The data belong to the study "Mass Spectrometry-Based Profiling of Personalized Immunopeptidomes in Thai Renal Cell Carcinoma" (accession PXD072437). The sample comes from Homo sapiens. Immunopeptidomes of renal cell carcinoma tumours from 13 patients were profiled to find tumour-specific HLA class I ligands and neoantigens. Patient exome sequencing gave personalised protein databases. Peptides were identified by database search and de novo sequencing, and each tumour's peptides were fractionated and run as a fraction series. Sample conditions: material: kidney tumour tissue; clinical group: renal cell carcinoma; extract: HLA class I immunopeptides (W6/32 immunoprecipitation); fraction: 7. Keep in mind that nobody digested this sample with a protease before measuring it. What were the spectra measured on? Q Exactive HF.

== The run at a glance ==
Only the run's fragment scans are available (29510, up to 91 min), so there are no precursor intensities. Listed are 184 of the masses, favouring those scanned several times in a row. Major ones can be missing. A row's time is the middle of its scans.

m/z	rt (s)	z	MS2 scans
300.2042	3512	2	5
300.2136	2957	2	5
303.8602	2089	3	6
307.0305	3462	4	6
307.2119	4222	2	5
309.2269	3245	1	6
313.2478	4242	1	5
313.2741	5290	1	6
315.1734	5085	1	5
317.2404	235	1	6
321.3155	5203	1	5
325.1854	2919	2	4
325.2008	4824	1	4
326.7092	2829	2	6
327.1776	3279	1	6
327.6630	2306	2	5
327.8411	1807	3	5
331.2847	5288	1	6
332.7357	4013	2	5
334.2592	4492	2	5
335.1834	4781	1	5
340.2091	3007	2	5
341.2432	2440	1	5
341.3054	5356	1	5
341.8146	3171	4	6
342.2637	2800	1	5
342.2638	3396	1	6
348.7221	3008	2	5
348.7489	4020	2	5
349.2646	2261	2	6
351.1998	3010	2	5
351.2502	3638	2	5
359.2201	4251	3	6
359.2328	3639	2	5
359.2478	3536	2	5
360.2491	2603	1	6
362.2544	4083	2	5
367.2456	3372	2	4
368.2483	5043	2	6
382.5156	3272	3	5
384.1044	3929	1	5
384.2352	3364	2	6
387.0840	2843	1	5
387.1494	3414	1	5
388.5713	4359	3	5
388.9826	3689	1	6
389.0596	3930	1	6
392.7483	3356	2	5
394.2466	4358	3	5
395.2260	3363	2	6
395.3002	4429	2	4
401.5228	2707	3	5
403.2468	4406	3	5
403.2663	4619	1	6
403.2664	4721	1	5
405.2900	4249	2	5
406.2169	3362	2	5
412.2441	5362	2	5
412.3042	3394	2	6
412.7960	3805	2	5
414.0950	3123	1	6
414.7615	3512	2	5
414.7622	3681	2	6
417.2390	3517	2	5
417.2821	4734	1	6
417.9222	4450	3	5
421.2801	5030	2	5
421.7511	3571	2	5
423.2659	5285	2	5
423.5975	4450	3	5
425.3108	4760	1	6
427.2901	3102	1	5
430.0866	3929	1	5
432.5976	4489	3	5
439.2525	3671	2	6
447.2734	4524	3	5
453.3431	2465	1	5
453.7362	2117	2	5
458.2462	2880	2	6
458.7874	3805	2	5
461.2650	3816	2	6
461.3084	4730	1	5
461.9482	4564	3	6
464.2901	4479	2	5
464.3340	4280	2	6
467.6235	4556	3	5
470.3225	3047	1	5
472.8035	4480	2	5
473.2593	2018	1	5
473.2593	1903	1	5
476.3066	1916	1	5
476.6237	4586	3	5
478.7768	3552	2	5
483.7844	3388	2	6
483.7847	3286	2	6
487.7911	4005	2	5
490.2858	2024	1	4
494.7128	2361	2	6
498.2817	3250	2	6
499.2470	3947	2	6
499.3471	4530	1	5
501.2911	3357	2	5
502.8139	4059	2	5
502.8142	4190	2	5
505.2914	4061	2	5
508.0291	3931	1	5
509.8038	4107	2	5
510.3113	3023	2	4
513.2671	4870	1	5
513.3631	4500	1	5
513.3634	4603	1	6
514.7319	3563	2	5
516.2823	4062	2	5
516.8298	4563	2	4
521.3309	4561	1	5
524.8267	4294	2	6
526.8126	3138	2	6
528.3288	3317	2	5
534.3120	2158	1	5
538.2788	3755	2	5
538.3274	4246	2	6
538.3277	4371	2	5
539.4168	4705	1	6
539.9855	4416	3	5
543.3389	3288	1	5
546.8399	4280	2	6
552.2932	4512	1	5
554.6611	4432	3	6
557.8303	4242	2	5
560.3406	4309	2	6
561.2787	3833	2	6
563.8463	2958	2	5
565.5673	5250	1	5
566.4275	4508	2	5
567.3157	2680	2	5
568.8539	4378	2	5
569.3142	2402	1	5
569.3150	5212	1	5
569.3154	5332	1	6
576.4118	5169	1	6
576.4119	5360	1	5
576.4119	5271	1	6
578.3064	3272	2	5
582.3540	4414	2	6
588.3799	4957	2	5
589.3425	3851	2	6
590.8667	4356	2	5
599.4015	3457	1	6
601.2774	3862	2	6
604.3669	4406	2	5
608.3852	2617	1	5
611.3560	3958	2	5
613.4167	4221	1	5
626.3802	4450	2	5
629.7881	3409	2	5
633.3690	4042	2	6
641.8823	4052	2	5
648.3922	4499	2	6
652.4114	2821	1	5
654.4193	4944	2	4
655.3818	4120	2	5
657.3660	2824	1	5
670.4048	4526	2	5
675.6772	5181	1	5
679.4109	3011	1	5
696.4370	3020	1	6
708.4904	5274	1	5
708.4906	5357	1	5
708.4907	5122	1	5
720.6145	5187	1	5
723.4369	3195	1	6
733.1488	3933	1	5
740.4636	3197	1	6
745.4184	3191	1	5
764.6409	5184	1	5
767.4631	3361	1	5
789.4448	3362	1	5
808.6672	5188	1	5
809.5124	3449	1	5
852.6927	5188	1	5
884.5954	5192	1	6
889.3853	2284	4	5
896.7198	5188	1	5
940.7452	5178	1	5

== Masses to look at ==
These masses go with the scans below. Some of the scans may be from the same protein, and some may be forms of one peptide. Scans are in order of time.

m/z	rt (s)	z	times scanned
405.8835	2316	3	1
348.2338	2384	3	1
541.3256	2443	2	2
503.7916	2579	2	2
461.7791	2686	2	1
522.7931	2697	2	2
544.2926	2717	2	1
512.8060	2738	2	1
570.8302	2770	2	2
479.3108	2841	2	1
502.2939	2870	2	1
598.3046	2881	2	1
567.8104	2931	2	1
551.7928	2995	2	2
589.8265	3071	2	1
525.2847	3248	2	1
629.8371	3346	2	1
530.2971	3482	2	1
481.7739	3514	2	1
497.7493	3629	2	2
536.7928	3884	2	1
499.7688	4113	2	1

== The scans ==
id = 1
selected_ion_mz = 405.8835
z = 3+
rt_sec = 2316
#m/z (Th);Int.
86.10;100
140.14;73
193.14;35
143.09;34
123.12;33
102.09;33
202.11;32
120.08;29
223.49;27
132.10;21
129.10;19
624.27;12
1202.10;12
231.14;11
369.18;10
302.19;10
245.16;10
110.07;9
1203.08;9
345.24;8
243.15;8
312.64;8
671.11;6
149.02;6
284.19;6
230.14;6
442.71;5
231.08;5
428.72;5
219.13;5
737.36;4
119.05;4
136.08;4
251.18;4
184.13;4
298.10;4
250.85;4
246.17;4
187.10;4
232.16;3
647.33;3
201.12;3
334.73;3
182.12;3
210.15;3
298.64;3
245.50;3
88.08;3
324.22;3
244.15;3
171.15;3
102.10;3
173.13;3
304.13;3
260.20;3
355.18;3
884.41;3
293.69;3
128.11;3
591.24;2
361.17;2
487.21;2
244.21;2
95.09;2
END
Marked peaks: 132.10 (y1 +L); 219.13 (y2 +S); 487.21 (b4); 624.27 (b5 +H); 312.64 (b5++); 737.36 (b6 +L); 369.18 (b6++); 884.41 (b7 +F); 442.71 (b7++); 201.12 (y2-H2O); 304.13 (b5-NH3++); 86.10 (Imm-L/I); 110.07 (Imm-H); 120.08 (Imm-F)
Peptide candidates:
1. KENDHLFLSL [99%]

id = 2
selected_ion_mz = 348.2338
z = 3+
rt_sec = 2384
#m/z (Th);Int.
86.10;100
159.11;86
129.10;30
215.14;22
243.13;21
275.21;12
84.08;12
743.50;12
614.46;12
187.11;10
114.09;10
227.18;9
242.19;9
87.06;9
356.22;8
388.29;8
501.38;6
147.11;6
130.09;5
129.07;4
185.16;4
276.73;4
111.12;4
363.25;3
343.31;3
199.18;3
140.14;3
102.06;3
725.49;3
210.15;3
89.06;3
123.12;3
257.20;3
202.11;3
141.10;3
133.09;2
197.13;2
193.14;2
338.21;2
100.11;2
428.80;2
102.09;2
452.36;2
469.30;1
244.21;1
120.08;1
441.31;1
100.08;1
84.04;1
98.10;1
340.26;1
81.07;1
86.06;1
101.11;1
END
Marked peaks: 147.11 (y1 +K); 275.21 (y2 +K); 388.29 (y3 +L); 501.38 (y4 +L); 614.46 (y5 +L); 743.50 (y6 +E); 428.80 (y7++ +I); 187.11 (b2 +SV); 129.10 (y1-H2O); 130.09 (y1-NH3); 257.20 (y2-H2O); 725.49 (y6-H2O); 363.25 (y6-H2O++); 159.11 (a2); 199.18 (internal LL-CO); 215.14 (internal IE-CO); 227.18 (internal LL); 242.19 (internal LK); 243.13 (internal IE); 338.21 (internal IEL-H2O); 340.26 (internal LLL); 356.22 (internal IEL); 469.30 (internal IELL); 84.04 (Imm-E-H2O); 84.08 (Imm-K-NH3); 86.10 (Imm-L/I); 101.11 (Imm-K); 102.06 (Imm-E)
Peptide candidates:
1. SVIELLLKK [99%]

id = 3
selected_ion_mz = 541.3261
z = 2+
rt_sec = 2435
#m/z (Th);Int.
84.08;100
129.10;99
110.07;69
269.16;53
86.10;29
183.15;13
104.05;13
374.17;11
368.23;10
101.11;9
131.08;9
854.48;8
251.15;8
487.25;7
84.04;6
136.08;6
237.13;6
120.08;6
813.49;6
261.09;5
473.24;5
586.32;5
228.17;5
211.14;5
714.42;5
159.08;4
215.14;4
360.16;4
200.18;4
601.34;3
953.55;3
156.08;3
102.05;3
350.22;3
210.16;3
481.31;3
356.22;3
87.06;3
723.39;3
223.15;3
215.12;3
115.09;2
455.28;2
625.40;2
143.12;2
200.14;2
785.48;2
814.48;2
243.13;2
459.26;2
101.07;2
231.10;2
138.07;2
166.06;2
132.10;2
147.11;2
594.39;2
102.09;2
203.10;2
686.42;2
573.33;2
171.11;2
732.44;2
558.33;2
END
Marked peaks: 132.10 (y1 +L); 269.16 (y2 +H); 368.23 (y3 +V); 481.31 (y4 +L); 594.39 (y5 +L); 854.48 (y7 +ME); 953.55 (y8 +V); 228.17 (b2 +KV); 601.34 (b5 +MEL); 714.42 (b6 +L); 813.49 (b7 +V); 251.15 (y2-H2O); 350.22 (y3-H2O); 210.16 (b2-H2O); 211.14 (b2-NH3); 101.11 (a1); 200.18 (a2); 356.22 (internal ELL); 360.16 (internal VME); 374.17 (internal MEL); 455.28 (internal ELLV); 473.24 (internal VMEL); 487.25 (internal MELL); 84.04 (Imm-E-H2O); 84.08 (Imm-K-NH3); 86.10 (Imm-L/I); 102.05 (Imm-E); 104.05 (Imm-M); 110.07 (Imm-H)
Peptide candidates:
1. KVMELLVHL [99%]

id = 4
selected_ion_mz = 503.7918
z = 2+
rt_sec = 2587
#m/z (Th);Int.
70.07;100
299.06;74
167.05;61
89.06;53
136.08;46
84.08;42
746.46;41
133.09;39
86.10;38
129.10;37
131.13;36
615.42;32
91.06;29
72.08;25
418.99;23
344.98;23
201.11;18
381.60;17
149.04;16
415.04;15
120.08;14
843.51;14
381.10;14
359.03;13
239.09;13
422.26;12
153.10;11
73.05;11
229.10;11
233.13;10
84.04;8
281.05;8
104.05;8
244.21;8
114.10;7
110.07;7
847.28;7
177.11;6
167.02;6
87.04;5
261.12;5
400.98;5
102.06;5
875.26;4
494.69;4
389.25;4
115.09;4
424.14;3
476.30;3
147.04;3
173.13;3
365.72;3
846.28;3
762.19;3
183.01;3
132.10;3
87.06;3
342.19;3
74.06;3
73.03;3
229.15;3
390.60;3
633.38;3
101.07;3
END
Marked peaks: 132.10 (y1 +I); 389.25 (y3 +RT); 615.42 (y5 +LI); 746.46 (y6 +M); 843.51 (y7 +P); 422.26 (y7++); 261.12 (b2 +YP); 233.13 (a2); 342.19 (internal PML); 70.07 (Imm-P); 74.06 (Imm-T); 86.10 (Imm-L/I); 104.05 (Imm-M); 136.08 (Imm-Y)
Peptide candidates:
1. YPMLIRTI [98%]

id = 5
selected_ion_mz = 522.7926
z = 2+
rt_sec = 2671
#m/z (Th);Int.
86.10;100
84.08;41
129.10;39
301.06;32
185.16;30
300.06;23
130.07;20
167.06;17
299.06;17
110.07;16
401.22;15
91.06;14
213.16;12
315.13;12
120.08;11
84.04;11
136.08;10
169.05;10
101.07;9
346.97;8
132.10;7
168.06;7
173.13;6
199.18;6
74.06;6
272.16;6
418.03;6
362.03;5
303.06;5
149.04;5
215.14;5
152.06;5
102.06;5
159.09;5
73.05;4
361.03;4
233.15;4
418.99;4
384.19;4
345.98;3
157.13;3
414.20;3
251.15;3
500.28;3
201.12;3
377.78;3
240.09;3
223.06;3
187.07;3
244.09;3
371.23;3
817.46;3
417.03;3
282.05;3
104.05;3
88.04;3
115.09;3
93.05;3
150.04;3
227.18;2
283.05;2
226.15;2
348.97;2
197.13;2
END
Marked peaks: no assignments
Peptide candidates: none found

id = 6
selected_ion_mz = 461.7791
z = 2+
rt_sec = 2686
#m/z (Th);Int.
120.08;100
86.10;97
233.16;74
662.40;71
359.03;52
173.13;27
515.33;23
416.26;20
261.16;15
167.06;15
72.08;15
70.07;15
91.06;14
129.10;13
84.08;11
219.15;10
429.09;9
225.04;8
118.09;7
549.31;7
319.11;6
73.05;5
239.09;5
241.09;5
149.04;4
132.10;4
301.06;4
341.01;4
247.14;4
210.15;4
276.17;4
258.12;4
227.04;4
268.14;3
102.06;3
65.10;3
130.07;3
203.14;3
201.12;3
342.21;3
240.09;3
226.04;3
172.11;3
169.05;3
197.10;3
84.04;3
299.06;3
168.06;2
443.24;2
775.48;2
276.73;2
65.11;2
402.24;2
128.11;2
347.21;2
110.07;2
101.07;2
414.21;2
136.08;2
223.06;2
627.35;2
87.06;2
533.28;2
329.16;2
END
Marked peaks: 132.10 (y1 +L); 203.14 (y2 +A); 416.26 (y4 +GR); 515.33 (y5 +V); 662.40 (y6 +F); 775.48 (y7 +I); 261.16 (b2 +FI); 342.21 (y3-NH3); 233.16 (a2); 219.15 (internal FV-CO); 247.14 (internal FV); 72.08 (Imm-V); 86.10 (Imm-L/I); 120.08 (Imm-F)
Peptide candidates:
1. FIFVGRAL [99%]

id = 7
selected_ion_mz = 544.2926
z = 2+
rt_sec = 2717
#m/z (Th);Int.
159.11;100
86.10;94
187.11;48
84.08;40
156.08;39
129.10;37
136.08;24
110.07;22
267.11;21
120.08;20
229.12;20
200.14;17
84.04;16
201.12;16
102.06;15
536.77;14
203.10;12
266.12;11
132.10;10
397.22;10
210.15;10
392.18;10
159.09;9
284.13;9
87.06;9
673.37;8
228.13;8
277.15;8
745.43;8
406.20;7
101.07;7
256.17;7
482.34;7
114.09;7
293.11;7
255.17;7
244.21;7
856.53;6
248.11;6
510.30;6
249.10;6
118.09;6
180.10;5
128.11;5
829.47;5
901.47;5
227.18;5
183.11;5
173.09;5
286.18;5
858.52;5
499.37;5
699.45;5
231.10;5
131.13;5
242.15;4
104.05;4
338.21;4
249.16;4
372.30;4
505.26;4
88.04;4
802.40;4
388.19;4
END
Marked peaks: 156.08 (y1 +H); 284.13 (y2 +Q); 397.22 (y3 +L); 510.30 (y4 +L); 673.37 (y5 +Y); 802.40 (y6 +E); 901.47 (y7 +V); 187.11 (b2 +SV); 286.18 (b3 +V); 266.12 (y2-H2O); 267.11 (y2-NH3); 159.11 (a2); 201.12 (internal VE-CO); 227.18 (internal LL); 229.12 (internal VE); 242.15 (internal LQ); 249.16 (internal YL-CO); 277.15 (internal YL); 293.11 (internal EY); 388.19 (internal EYL-H2O); 392.18 (internal VEY); 406.20 (internal EYL); 505.26 (internal VEYL); 84.04 (Imm-E-H2O); 86.10 (Imm-L/I); 101.07 (Imm-Q); 102.06 (Imm-E); 110.07 (Imm-H); 136.08 (Imm-Y)
Peptide candidates:
1. SVVEYLLQH [99%]

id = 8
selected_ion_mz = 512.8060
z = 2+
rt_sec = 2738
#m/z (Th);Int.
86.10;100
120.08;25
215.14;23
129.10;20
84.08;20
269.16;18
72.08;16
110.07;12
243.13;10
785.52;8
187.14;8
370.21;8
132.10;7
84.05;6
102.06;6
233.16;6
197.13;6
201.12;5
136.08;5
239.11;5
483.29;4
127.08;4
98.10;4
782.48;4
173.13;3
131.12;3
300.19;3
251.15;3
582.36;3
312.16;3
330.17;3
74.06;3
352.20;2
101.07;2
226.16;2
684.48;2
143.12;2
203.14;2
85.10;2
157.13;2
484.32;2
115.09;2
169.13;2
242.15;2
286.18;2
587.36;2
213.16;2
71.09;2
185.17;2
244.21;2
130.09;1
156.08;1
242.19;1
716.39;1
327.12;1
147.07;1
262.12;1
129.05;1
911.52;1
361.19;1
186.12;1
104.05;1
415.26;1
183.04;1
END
Marked peaks: 132.10 (y1 +L); 269.16 (y2 +H); 370.21 (y3 +T); 483.29 (y4 +L); 242.15 (y4++); 582.36 (y5 +V); 782.48 (y7 +SL); 911.52 (y8 +E); 243.13 (b2 +LE); 330.17 (b3 +S); 251.15 (y2-H2O); 352.20 (y3-H2O); 312.16 (b3-H2O); 215.14 (a2); 173.13 (internal SL-CO); 185.17 (internal LV-CO); 201.12 (internal SL); 213.16 (internal LV); 239.11 (internal TH); 300.19 (internal SLV); 72.08 (Imm-V); 74.06 (Imm-T); 84.05 (Imm-E-H2O); 86.10 (Imm-L/I); 102.06 (Imm-E); 110.07 (Imm-H)
Peptide candidates:
1. LESLVLTHL [99%]

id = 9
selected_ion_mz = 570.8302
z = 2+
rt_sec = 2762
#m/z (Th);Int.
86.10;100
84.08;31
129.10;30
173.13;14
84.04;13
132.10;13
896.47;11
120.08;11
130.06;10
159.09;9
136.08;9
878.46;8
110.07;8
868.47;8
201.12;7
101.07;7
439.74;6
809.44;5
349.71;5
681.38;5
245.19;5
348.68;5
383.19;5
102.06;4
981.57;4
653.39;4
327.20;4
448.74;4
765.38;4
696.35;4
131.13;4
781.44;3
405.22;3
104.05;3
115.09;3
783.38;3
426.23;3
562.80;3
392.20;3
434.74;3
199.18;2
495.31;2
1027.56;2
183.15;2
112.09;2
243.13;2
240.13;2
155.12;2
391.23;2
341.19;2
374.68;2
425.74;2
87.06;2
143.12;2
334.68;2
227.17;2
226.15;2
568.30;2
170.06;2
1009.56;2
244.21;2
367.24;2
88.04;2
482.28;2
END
Marked peaks: 132.10 (y1 +I); 245.19 (y2 +L); 1027.56 (y8); 367.24 (b3 +LPR); 495.31 (b4 +Q); 681.38 (b5 +W); 341.19 (b5++); 809.44 (b6 +Q); 405.22 (b6++); 896.47 (b7 +S); 448.74 (b7++); 1009.56 (b8 +L); 227.17 (y2-H2O); 878.46 (b7-H2O); 439.74 (b7-H2O++); 183.15 (a2); 653.39 (a5); 781.44 (a6); 868.47 (a7); 173.13 (internal SL-CO); 201.12 (internal SL); 568.30 (internal PRQW); 696.35 (internal PRQWQ); 84.04 (Imm-Q-NH3); 86.10 (Imm-L/I); 101.07 (Imm-Q); 112.09 (Imm-R-NH3); 159.09 (Imm-W)
Peptide candidates:
1. LPRQWQSLI [99%]

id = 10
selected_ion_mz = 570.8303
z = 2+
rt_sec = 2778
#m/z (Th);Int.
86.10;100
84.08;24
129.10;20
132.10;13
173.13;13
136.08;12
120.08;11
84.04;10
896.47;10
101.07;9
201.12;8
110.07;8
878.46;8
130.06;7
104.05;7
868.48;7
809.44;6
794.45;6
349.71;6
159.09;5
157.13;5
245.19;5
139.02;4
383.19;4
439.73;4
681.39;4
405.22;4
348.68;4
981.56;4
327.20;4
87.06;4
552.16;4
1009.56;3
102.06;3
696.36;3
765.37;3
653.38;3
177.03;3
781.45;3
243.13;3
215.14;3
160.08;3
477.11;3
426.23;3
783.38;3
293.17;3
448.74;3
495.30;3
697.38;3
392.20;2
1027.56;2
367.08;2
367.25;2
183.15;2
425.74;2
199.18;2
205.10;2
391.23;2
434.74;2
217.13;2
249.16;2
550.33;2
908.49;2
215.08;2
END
The same precursor as scan 9 and at about the same time. The peaks in common include that scan's b6, b6++, b7, b7++, b8, y1, y2 and y8.
Marked peaks: 132.10 (y1 +I); 245.19 (y2 +L); 1027.56 (y8); 367.25 (b3 +LPR); 495.30 (b4 +Q); 681.39 (b5 +W); 809.44 (b6 +Q); 405.22 (b6++); 896.47 (b7 +S); 448.74 (b7++); 1009.56 (b8 +L); 878.46 (b7-H2O); 439.73 (b7-H2O++); 183.15 (a2); 653.38 (a5); 781.45 (a6); 868.48 (a7); 981.56 (a8); 173.13 (internal SL-CO); 201.12 (internal SL); 84.04 (Imm-Q-NH3); 86.10 (Imm-L/I); 101.07 (Imm-Q); 159.09 (Imm-W)
Peptide candidates:
1. LPRQWQSLI [99%]

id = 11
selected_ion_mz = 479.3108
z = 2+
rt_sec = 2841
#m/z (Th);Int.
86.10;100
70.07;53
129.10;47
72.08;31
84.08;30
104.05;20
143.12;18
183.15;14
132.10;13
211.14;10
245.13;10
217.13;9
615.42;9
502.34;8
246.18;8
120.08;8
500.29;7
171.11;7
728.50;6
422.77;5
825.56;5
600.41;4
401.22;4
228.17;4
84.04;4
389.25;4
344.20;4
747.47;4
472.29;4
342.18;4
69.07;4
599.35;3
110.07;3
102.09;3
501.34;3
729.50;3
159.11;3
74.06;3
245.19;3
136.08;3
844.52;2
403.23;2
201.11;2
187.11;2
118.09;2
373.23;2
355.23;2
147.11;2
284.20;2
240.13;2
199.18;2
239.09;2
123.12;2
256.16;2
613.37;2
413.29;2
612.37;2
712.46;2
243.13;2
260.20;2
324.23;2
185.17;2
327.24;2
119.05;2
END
Marked peaks: 118.09 (y1 +V); 246.18 (y2 +K); 501.34 (y5 +GVV); 600.41 (y6 +V); 747.47 (y7 +F); 844.52 (y8 +P); 422.77 (y8++); 211.14 (b2 +IP); 613.37 (b6); 228.17 (y2-H2O); 327.24 (y3-H2O); 183.15 (a2); 217.13 (internal PF-CO); 245.13 (internal PF); 256.16 (internal VGV); 344.20 (internal PFV); 355.23 (internal VGVV); 401.22 (internal PFVG); 403.23 (internal FVGV); 500.29 (internal PFVGV); 599.35 (internal PFVGVV); 70.07 (Imm-P); 72.08 (Imm-V); 84.08 (Imm-K-NH3); 86.10 (Imm-L/I); 120.08 (Imm-F)
Peptide candidates:
1. IPFVGVVKV [99%]

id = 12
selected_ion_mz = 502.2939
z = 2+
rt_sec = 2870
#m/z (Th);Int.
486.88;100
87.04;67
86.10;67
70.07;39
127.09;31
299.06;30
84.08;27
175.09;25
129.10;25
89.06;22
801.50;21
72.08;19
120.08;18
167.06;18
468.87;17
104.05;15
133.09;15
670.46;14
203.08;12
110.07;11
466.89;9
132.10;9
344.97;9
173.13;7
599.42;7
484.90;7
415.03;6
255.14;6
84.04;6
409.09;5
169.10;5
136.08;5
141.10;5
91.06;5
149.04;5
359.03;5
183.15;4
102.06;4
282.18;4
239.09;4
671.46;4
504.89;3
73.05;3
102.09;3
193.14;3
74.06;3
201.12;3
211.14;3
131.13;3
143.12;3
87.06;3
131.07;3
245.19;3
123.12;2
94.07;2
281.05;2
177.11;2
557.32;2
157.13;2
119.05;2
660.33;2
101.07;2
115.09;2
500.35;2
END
Marked peaks: 132.10 (y1 +L); 245.19 (y2 +L); 500.35 (y4 +RV); 599.42 (y5 +V); 670.46 (y6 +A); 801.50 (y7 +M); 203.08 (b2 +AM); 660.33 (b6); 175.09 (a2); 72.08 (Imm-V); 86.10 (Imm-L/I); 104.05 (Imm-M)
Peptide candidates:
1. AMMAVRVLL [99%]

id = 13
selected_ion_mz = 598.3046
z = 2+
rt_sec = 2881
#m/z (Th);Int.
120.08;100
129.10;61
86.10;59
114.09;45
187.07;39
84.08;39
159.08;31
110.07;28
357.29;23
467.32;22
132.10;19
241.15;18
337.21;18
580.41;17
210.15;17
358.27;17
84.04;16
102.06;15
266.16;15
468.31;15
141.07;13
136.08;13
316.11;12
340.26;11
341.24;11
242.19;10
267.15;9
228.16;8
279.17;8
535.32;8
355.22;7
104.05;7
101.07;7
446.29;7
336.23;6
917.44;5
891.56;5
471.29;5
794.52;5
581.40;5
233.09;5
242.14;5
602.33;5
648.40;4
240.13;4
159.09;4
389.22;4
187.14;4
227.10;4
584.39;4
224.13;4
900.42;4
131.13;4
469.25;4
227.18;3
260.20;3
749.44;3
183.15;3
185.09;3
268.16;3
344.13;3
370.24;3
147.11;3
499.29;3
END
Marked peaks: 132.10 (y1 +L); 279.17 (y2 +F); 535.32 (y4 +KQ); 648.40 (y5 +L); 187.07 (b2 +GE); 316.11 (b3 +E); 917.44 (b8); 114.09 (y1-H2O); 389.22 (y3-H2O); 900.42 (b8-NH3); 159.08 (a2); 370.24 (internal LKQ); 471.29 (internal TLKQ); 84.04 (Imm-E-H2O); 84.08 (Imm-K-NH3); 86.10 (Imm-L/I); 101.07 (Imm-Q); 102.06 (Imm-E); 104.05 (Imm-M); 120.08 (Imm-F)
Peptide candidates:
1. GEEMTLKQFL [99%]

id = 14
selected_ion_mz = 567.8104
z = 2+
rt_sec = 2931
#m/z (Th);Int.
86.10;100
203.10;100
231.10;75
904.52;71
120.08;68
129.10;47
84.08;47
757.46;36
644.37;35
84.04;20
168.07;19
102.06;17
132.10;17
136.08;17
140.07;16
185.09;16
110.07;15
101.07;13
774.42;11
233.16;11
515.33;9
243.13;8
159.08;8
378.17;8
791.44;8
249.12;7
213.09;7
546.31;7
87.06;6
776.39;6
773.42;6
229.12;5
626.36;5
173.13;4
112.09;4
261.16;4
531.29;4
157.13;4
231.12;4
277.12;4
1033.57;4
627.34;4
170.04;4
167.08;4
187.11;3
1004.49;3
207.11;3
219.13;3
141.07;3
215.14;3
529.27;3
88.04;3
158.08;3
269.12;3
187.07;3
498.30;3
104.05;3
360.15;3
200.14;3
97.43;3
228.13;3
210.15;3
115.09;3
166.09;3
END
Marked peaks: 132.10 (y1 +L); 515.33 (y4 +RLN); 644.37 (y5 +E); 757.46 (y6 +L); 904.52 (y7 +F); 1033.57 (y8 +E); 231.10 (b2 +TE); 378.17 (b3 +F); 776.39 (b6 +LER); 228.13 (y2-H2O); 229.12 (y2-NH3); 498.30 (y4-NH3); 626.36 (y5-H2O); 627.34 (y5-NH3); 213.09 (b2-H2O); 360.15 (b3-H2O); 203.10 (a2); 215.14 (internal LE-CO); 233.16 (internal FL-CO); 243.13 (internal LE); 249.12 (internal EF-CO); 261.16 (internal FL); 277.12 (internal EF); 546.31 (internal FLER); 84.04 (Imm-E-H2O); 86.10 (Imm-L/I); 87.06 (Imm-N); 102.06 (Imm-E); 112.09 (Imm-R-NH3); 120.08 (Imm-F)
Peptide candidates:
1. TEFLERLNL [99%]

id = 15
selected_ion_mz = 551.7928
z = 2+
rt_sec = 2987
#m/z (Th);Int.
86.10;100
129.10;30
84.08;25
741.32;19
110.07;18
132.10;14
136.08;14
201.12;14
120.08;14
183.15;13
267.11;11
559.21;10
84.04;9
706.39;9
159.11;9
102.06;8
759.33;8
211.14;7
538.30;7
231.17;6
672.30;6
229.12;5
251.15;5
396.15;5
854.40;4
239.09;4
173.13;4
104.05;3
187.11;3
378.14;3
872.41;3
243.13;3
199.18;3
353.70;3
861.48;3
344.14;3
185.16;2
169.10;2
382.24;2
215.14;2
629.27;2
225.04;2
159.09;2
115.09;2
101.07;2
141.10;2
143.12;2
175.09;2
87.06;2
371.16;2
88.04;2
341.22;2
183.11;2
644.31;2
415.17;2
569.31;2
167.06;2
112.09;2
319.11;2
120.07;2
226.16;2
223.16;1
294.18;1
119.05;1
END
Marked peaks: 132.10 (y1 +L); 231.17 (y2 +V); 267.11 (b2 +HE); 396.15 (b3 +E); 559.21 (b4 +Y); 672.30 (b5 +I); 759.33 (b6 +S); 872.41 (b7 +L); 378.14 (b3-H2O); 741.32 (b6-H2O); 371.16 (b6-H2O++); 854.40 (b7-H2O); 644.31 (a5); 173.13 (internal IS-CO); 183.11 (internal IS-H2O); 201.12 (internal IS); 84.04 (Imm-E-H2O); 86.10 (Imm-L/I); 102.06 (Imm-E); 110.07 (Imm-H); 136.08 (Imm-Y)
Peptide candidates:
1. HEEYISLVL [99%]

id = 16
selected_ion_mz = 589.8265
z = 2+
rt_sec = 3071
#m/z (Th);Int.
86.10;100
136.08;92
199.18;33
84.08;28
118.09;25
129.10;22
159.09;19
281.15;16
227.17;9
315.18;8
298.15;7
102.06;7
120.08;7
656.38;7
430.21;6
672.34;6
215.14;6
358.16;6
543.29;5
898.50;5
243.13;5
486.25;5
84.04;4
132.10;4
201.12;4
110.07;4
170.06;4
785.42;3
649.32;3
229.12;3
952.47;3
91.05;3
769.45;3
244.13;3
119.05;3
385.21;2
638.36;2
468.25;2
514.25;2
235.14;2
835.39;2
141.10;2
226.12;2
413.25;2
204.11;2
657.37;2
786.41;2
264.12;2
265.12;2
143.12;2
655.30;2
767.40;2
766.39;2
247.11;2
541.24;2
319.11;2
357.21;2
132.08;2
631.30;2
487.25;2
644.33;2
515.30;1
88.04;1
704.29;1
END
Marked peaks: 118.09 (y1 +V); 281.15 (y2 +Y); 766.39 (y6); 952.47 (y7 +W); 227.17 (b2 +IL); 413.25 (b3 +W); 656.38 (b5 +KD); 769.45 (b6 +I); 898.50 (b7 +E); 638.36 (b5-H2O); 199.18 (a2); 201.12 (internal DI-CO); 215.14 (internal IE-CO); 229.12 (internal DI); 243.13 (internal IE); 244.13 (internal KD); 315.18 (internal WK); 357.21 (internal KDI); 358.16 (internal DIE); 430.21 (internal WKD); 486.25 (internal KDIE); 543.29 (internal LWKD); 84.04 (Imm-E-H2O); 84.08 (Imm-K-NH3); 86.10 (Imm-L/I); 88.04 (Imm-D); 102.06 (Imm-E); 136.08 (Imm-Y); 159.09 (Imm-W)
Peptide candidates:
1. ILWKDIEYV [99%]

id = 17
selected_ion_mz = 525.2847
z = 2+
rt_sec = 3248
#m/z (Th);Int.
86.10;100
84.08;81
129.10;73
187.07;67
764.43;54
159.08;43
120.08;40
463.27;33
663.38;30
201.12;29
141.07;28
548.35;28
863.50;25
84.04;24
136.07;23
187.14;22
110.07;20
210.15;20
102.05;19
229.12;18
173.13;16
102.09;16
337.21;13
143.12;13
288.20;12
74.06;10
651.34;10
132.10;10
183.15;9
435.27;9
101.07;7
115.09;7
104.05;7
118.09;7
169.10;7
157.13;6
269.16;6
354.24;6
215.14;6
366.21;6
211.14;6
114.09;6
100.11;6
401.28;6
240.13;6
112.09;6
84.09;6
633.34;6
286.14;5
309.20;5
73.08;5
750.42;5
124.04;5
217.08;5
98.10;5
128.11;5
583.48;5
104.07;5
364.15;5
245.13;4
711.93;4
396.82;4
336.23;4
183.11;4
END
Marked peaks: 132.10 (y1 +L); 288.20 (y2 +R); 401.28 (y3 +L); 548.35 (y4 +F); 663.38 (y5 +D); 764.43 (y6 +T); 863.50 (y7 +V); 187.07 (b2 +GE); 286.14 (b3 +V); 114.09 (y1-H2O); 159.08 (a2); 364.15 (internal TDF); 74.06 (Imm-T); 84.04 (Imm-E-H2O); 86.10 (Imm-L/I); 102.05 (Imm-E); 112.09 (Imm-R-NH3); 120.08 (Imm-F)
Peptide candidates:
1. GEVTDFLRL [99%]

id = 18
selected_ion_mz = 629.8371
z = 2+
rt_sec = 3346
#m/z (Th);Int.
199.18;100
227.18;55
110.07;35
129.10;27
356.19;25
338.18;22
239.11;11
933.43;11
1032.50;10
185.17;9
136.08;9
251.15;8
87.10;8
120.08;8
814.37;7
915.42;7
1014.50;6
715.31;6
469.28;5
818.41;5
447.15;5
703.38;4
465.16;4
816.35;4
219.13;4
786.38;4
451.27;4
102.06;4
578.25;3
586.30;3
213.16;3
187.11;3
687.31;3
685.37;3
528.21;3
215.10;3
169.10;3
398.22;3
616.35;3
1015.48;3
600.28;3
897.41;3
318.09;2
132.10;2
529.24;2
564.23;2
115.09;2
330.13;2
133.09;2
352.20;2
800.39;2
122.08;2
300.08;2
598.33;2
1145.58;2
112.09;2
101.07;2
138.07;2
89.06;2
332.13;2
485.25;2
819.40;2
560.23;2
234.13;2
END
Marked peaks: 219.13 (y2 +TV); 356.19 (y3 +H); 469.28 (y4 +L); 616.35 (y5 +F); 703.38 (y6 +S); 818.41 (y7 +D); 933.43 (y8 +D); 1032.50 (y9 +V); 1145.58 (y10 +L); 227.18 (b2 +LL); 338.18 (y3-H2O); 451.27 (y4-H2O); 598.33 (y5-H2O); 685.37 (y6-H2O); 800.39 (y7-H2O); 915.42 (y8-H2O); 1014.50 (y9-H2O); 199.18 (a2); 185.17 (internal LV-CO); 187.11 (internal VD-CO); 213.16 (internal LV); 215.10 (internal VD); 239.11 (internal HT); 251.15 (internal LH); 300.08 (internal DDS-H2O); 318.09 (internal DDS); 330.13 (internal VDD); 352.20 (internal LHT); 398.22 (internal FLH); 465.16 (internal DDSF); 485.25 (internal SFLH); 110.07 (Imm-H); 120.08 (Imm-F)
Peptide candidates:
1. LLVDDSFLHTV [99%]

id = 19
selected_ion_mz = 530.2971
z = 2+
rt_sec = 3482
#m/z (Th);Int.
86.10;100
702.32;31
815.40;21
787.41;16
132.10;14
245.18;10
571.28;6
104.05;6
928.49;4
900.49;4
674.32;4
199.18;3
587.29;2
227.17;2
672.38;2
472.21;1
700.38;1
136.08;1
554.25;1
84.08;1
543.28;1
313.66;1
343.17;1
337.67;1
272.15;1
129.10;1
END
Marked peaks: 132.10 (y1 +I); 245.18 (y2 +L); 343.17 (b3 +DAR); 472.21 (b4 +E); 571.28 (b5 +V); 702.32 (b6 +M); 815.40 (b7 +I); 928.49 (b8 +L); 227.17 (y2-H2O); 554.25 (b5-NH3); 543.28 (a5); 674.32 (a6); 787.41 (a7); 900.49 (a8); 86.10 (Imm-L/I); 104.05 (Imm-M)
Peptide candidates:
1. DAREVMILI [99%]

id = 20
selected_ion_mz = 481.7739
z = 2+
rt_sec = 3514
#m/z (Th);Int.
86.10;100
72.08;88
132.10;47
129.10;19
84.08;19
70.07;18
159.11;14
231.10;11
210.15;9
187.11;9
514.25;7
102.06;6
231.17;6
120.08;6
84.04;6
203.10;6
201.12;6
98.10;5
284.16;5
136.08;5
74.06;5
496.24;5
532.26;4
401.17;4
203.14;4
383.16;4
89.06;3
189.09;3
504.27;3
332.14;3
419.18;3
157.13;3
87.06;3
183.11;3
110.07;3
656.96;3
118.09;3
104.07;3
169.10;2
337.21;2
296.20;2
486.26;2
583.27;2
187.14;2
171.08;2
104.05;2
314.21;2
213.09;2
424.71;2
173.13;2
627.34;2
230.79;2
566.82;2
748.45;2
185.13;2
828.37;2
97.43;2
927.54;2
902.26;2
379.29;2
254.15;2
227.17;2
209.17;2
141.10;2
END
Marked peaks: 132.10 (y1 +L); 231.17 (y2 +V); 231.10 (b2 +TE); 332.14 (b3 +T); 419.18 (b4 +S); 532.26 (b5 +L); 213.09 (b2-H2O); 401.17 (b4-H2O); 514.25 (b5-H2O); 74.06 (a1); 203.10 (a2); 504.27 (a5); 159.11 (internal SV-CO); 169.10 (internal SV-H2O); 171.08 (internal TS-H2O); 173.13 (internal SL-CO); 183.11 (internal SL-H2O); 187.11 (internal SV); 189.09 (internal TS); 201.12 (internal SL); 227.17 (internal LI); 296.20 (internal SLI-H2O); 314.21 (internal SLI); 72.08 (Imm-V); 84.04 (Imm-E-H2O); 86.10 (Imm-L/I); 102.06 (Imm-E)
Peptide candidates:
1. TETSLISVL [99%]

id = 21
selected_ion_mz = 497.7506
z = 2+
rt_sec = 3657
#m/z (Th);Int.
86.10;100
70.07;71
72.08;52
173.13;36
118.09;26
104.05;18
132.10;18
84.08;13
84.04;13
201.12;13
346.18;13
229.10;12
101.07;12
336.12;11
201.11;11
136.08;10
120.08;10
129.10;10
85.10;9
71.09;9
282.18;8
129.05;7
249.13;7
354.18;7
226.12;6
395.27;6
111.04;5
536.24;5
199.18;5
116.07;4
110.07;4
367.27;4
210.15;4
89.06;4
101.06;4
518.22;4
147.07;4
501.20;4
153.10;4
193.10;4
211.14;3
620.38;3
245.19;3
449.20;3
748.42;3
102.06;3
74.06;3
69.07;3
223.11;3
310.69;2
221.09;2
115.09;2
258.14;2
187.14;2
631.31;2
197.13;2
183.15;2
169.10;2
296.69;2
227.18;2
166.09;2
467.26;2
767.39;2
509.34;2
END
Marked peaks: 118.09 (y1 +V); 249.13 (y2 +M); 346.18 (y3 +P); 201.12 (b2 +SL); 258.14 (b3 +G); 536.24 (b5 +YD); 518.22 (b5-H2O); 631.31 (b6-H2O); 173.13 (a2); 183.15 (internal LP-CO); 193.10 (internal GY-CO); 201.11 (internal PM-CO); 211.14 (internal LP); 221.09 (internal GY); 229.10 (internal PM); 336.12 (internal GYD); 449.20 (internal LGYD); 70.07 (Imm-P); 72.08 (Imm-V); 86.10 (Imm-L/I); 104.05 (Imm-M); 136.08 (Imm-Y)
Peptide candidates:
1. SLGYDLPMV [99%]

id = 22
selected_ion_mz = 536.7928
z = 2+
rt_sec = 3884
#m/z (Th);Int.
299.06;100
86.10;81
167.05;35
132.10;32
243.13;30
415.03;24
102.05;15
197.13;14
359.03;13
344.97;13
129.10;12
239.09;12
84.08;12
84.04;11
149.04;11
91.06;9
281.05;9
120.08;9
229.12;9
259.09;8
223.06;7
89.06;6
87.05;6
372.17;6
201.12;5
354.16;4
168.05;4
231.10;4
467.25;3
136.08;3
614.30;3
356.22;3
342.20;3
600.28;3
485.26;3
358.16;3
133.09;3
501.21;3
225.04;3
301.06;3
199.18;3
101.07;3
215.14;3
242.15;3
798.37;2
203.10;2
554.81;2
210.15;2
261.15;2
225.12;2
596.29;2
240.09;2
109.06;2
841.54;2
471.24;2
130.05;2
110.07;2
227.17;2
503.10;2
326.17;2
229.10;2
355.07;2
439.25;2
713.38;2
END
Marked peaks: 132.10 (y1 +L); 261.15 (y2 +E); 259.09 (b2 +EE); 372.17 (b3 +I); 485.26 (b4 +I); 614.30 (b5 +E); 713.38 (b6 +V); 243.13 (y2-H2O); 342.20 (y3-H2O); 354.16 (b3-H2O); 467.25 (b4-H2O); 596.29 (b5-H2O); 102.05 (a1); 231.10 (a2); 356.22 (internal EII); 84.04 (Imm-E-H2O); 86.10 (Imm-L/I)
Peptide candidates:
1. EEIIEVVEL [99%]

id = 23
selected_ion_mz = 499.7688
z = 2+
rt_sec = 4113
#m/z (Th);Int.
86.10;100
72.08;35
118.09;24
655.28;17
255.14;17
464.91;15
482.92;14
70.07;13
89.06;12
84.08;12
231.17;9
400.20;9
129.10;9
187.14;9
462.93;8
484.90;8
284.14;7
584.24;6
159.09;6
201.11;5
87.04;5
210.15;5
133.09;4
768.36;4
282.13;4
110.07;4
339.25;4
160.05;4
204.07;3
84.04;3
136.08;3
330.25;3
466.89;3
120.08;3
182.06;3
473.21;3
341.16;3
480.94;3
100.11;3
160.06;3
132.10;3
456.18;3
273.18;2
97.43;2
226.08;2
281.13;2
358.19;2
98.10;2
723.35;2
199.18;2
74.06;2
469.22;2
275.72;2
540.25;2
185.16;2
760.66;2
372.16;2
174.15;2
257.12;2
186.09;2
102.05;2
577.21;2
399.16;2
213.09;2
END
Marked peaks: 118.09 (y1 +V); 231.17 (y2 +L); 213.09 (b2 +DP); 399.16 (b3 +W); 456.18 (b4 +G); 584.24 (b5 +Q); 655.28 (b6 +A); 768.36 (b7 +L); 257.12 (internal GQA); 284.14 (internal PW); 341.16 (internal PWG); 372.16 (internal WGQ); 469.22 (internal PWGQ); 540.25 (internal PWGQA); 70.07 (Imm-P); 72.08 (Imm-V); 84.04 (Imm-Q-NH3); 86.10 (Imm-L/I); 159.09 (Imm-W)
Peptide candidates:
1. DPWGQALLV [99%]

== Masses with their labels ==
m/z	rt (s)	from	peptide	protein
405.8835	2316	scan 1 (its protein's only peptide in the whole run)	KENDHLFLSL	CALCOCO2 (rests on one peptide)
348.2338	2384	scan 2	SVIELLLKK	ECPAS
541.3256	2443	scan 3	KVMELLVHL	ECPAS
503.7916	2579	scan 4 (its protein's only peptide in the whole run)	YPMLIRTI	DNAJC13 (rests on one peptide)
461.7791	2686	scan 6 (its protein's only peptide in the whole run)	FIFVGRAL	MFSD4B (rests on one peptide)
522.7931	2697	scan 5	unassigned	-
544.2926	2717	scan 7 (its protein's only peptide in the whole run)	SVVEYLLQH	TNKS2 (rests on one peptide)
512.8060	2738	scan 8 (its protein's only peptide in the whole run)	LESLVLTHL	ANKRD12 (rests on one peptide)
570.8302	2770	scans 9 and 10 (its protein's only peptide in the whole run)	LPRQWQSLI	PAK4 (rests on one peptide)
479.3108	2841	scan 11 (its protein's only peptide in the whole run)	IPFVGVVKV	PACS2 (rests on one peptide)
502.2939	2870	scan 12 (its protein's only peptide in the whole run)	AMMAVRVLL	UCKL1 (rests on one peptide)
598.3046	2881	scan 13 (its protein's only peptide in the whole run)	GEEMTLKQFL	UBA1 (rests on one peptide)
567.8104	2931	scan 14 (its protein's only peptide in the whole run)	TEFLERLNL	PNMA2 (rests on one peptide)
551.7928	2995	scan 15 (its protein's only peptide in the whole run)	HEEYISLVL	DCAF5 (rests on one peptide)
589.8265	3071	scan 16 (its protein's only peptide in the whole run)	ILWKDIEYV	SYT9 (rests on one peptide)
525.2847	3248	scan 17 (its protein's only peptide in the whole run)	GEVTDFLRL	SUPT6H (rests on one peptide)
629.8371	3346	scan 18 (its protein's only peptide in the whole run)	LLVDDSFLHTV	ASPHD1 (rests on one peptide)
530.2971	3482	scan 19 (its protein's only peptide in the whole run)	DAREVMILI	GNPDA1 (or a close relative) (rests on one peptide)
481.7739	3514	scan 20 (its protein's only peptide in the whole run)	TETSLISVL	SOX7 (rests on one peptide)
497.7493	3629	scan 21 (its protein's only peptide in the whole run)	SLGYDLPMV	SPTAN1 (rests on one peptide)
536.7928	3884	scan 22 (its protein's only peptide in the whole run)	EEIIEVVEL	AAMP (rests on one peptide)
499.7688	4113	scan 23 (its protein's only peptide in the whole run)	DPWGQALLV	GARNL3 (rests on one peptide)

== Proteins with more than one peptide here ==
- Scans 2 and 3: 2 peptides of Proteasome adapter and scaffold protein ECM29 (ECPAS, Q5VYK3). These scans cover residues 57-65 and 1789-1797 of its 1845 residues.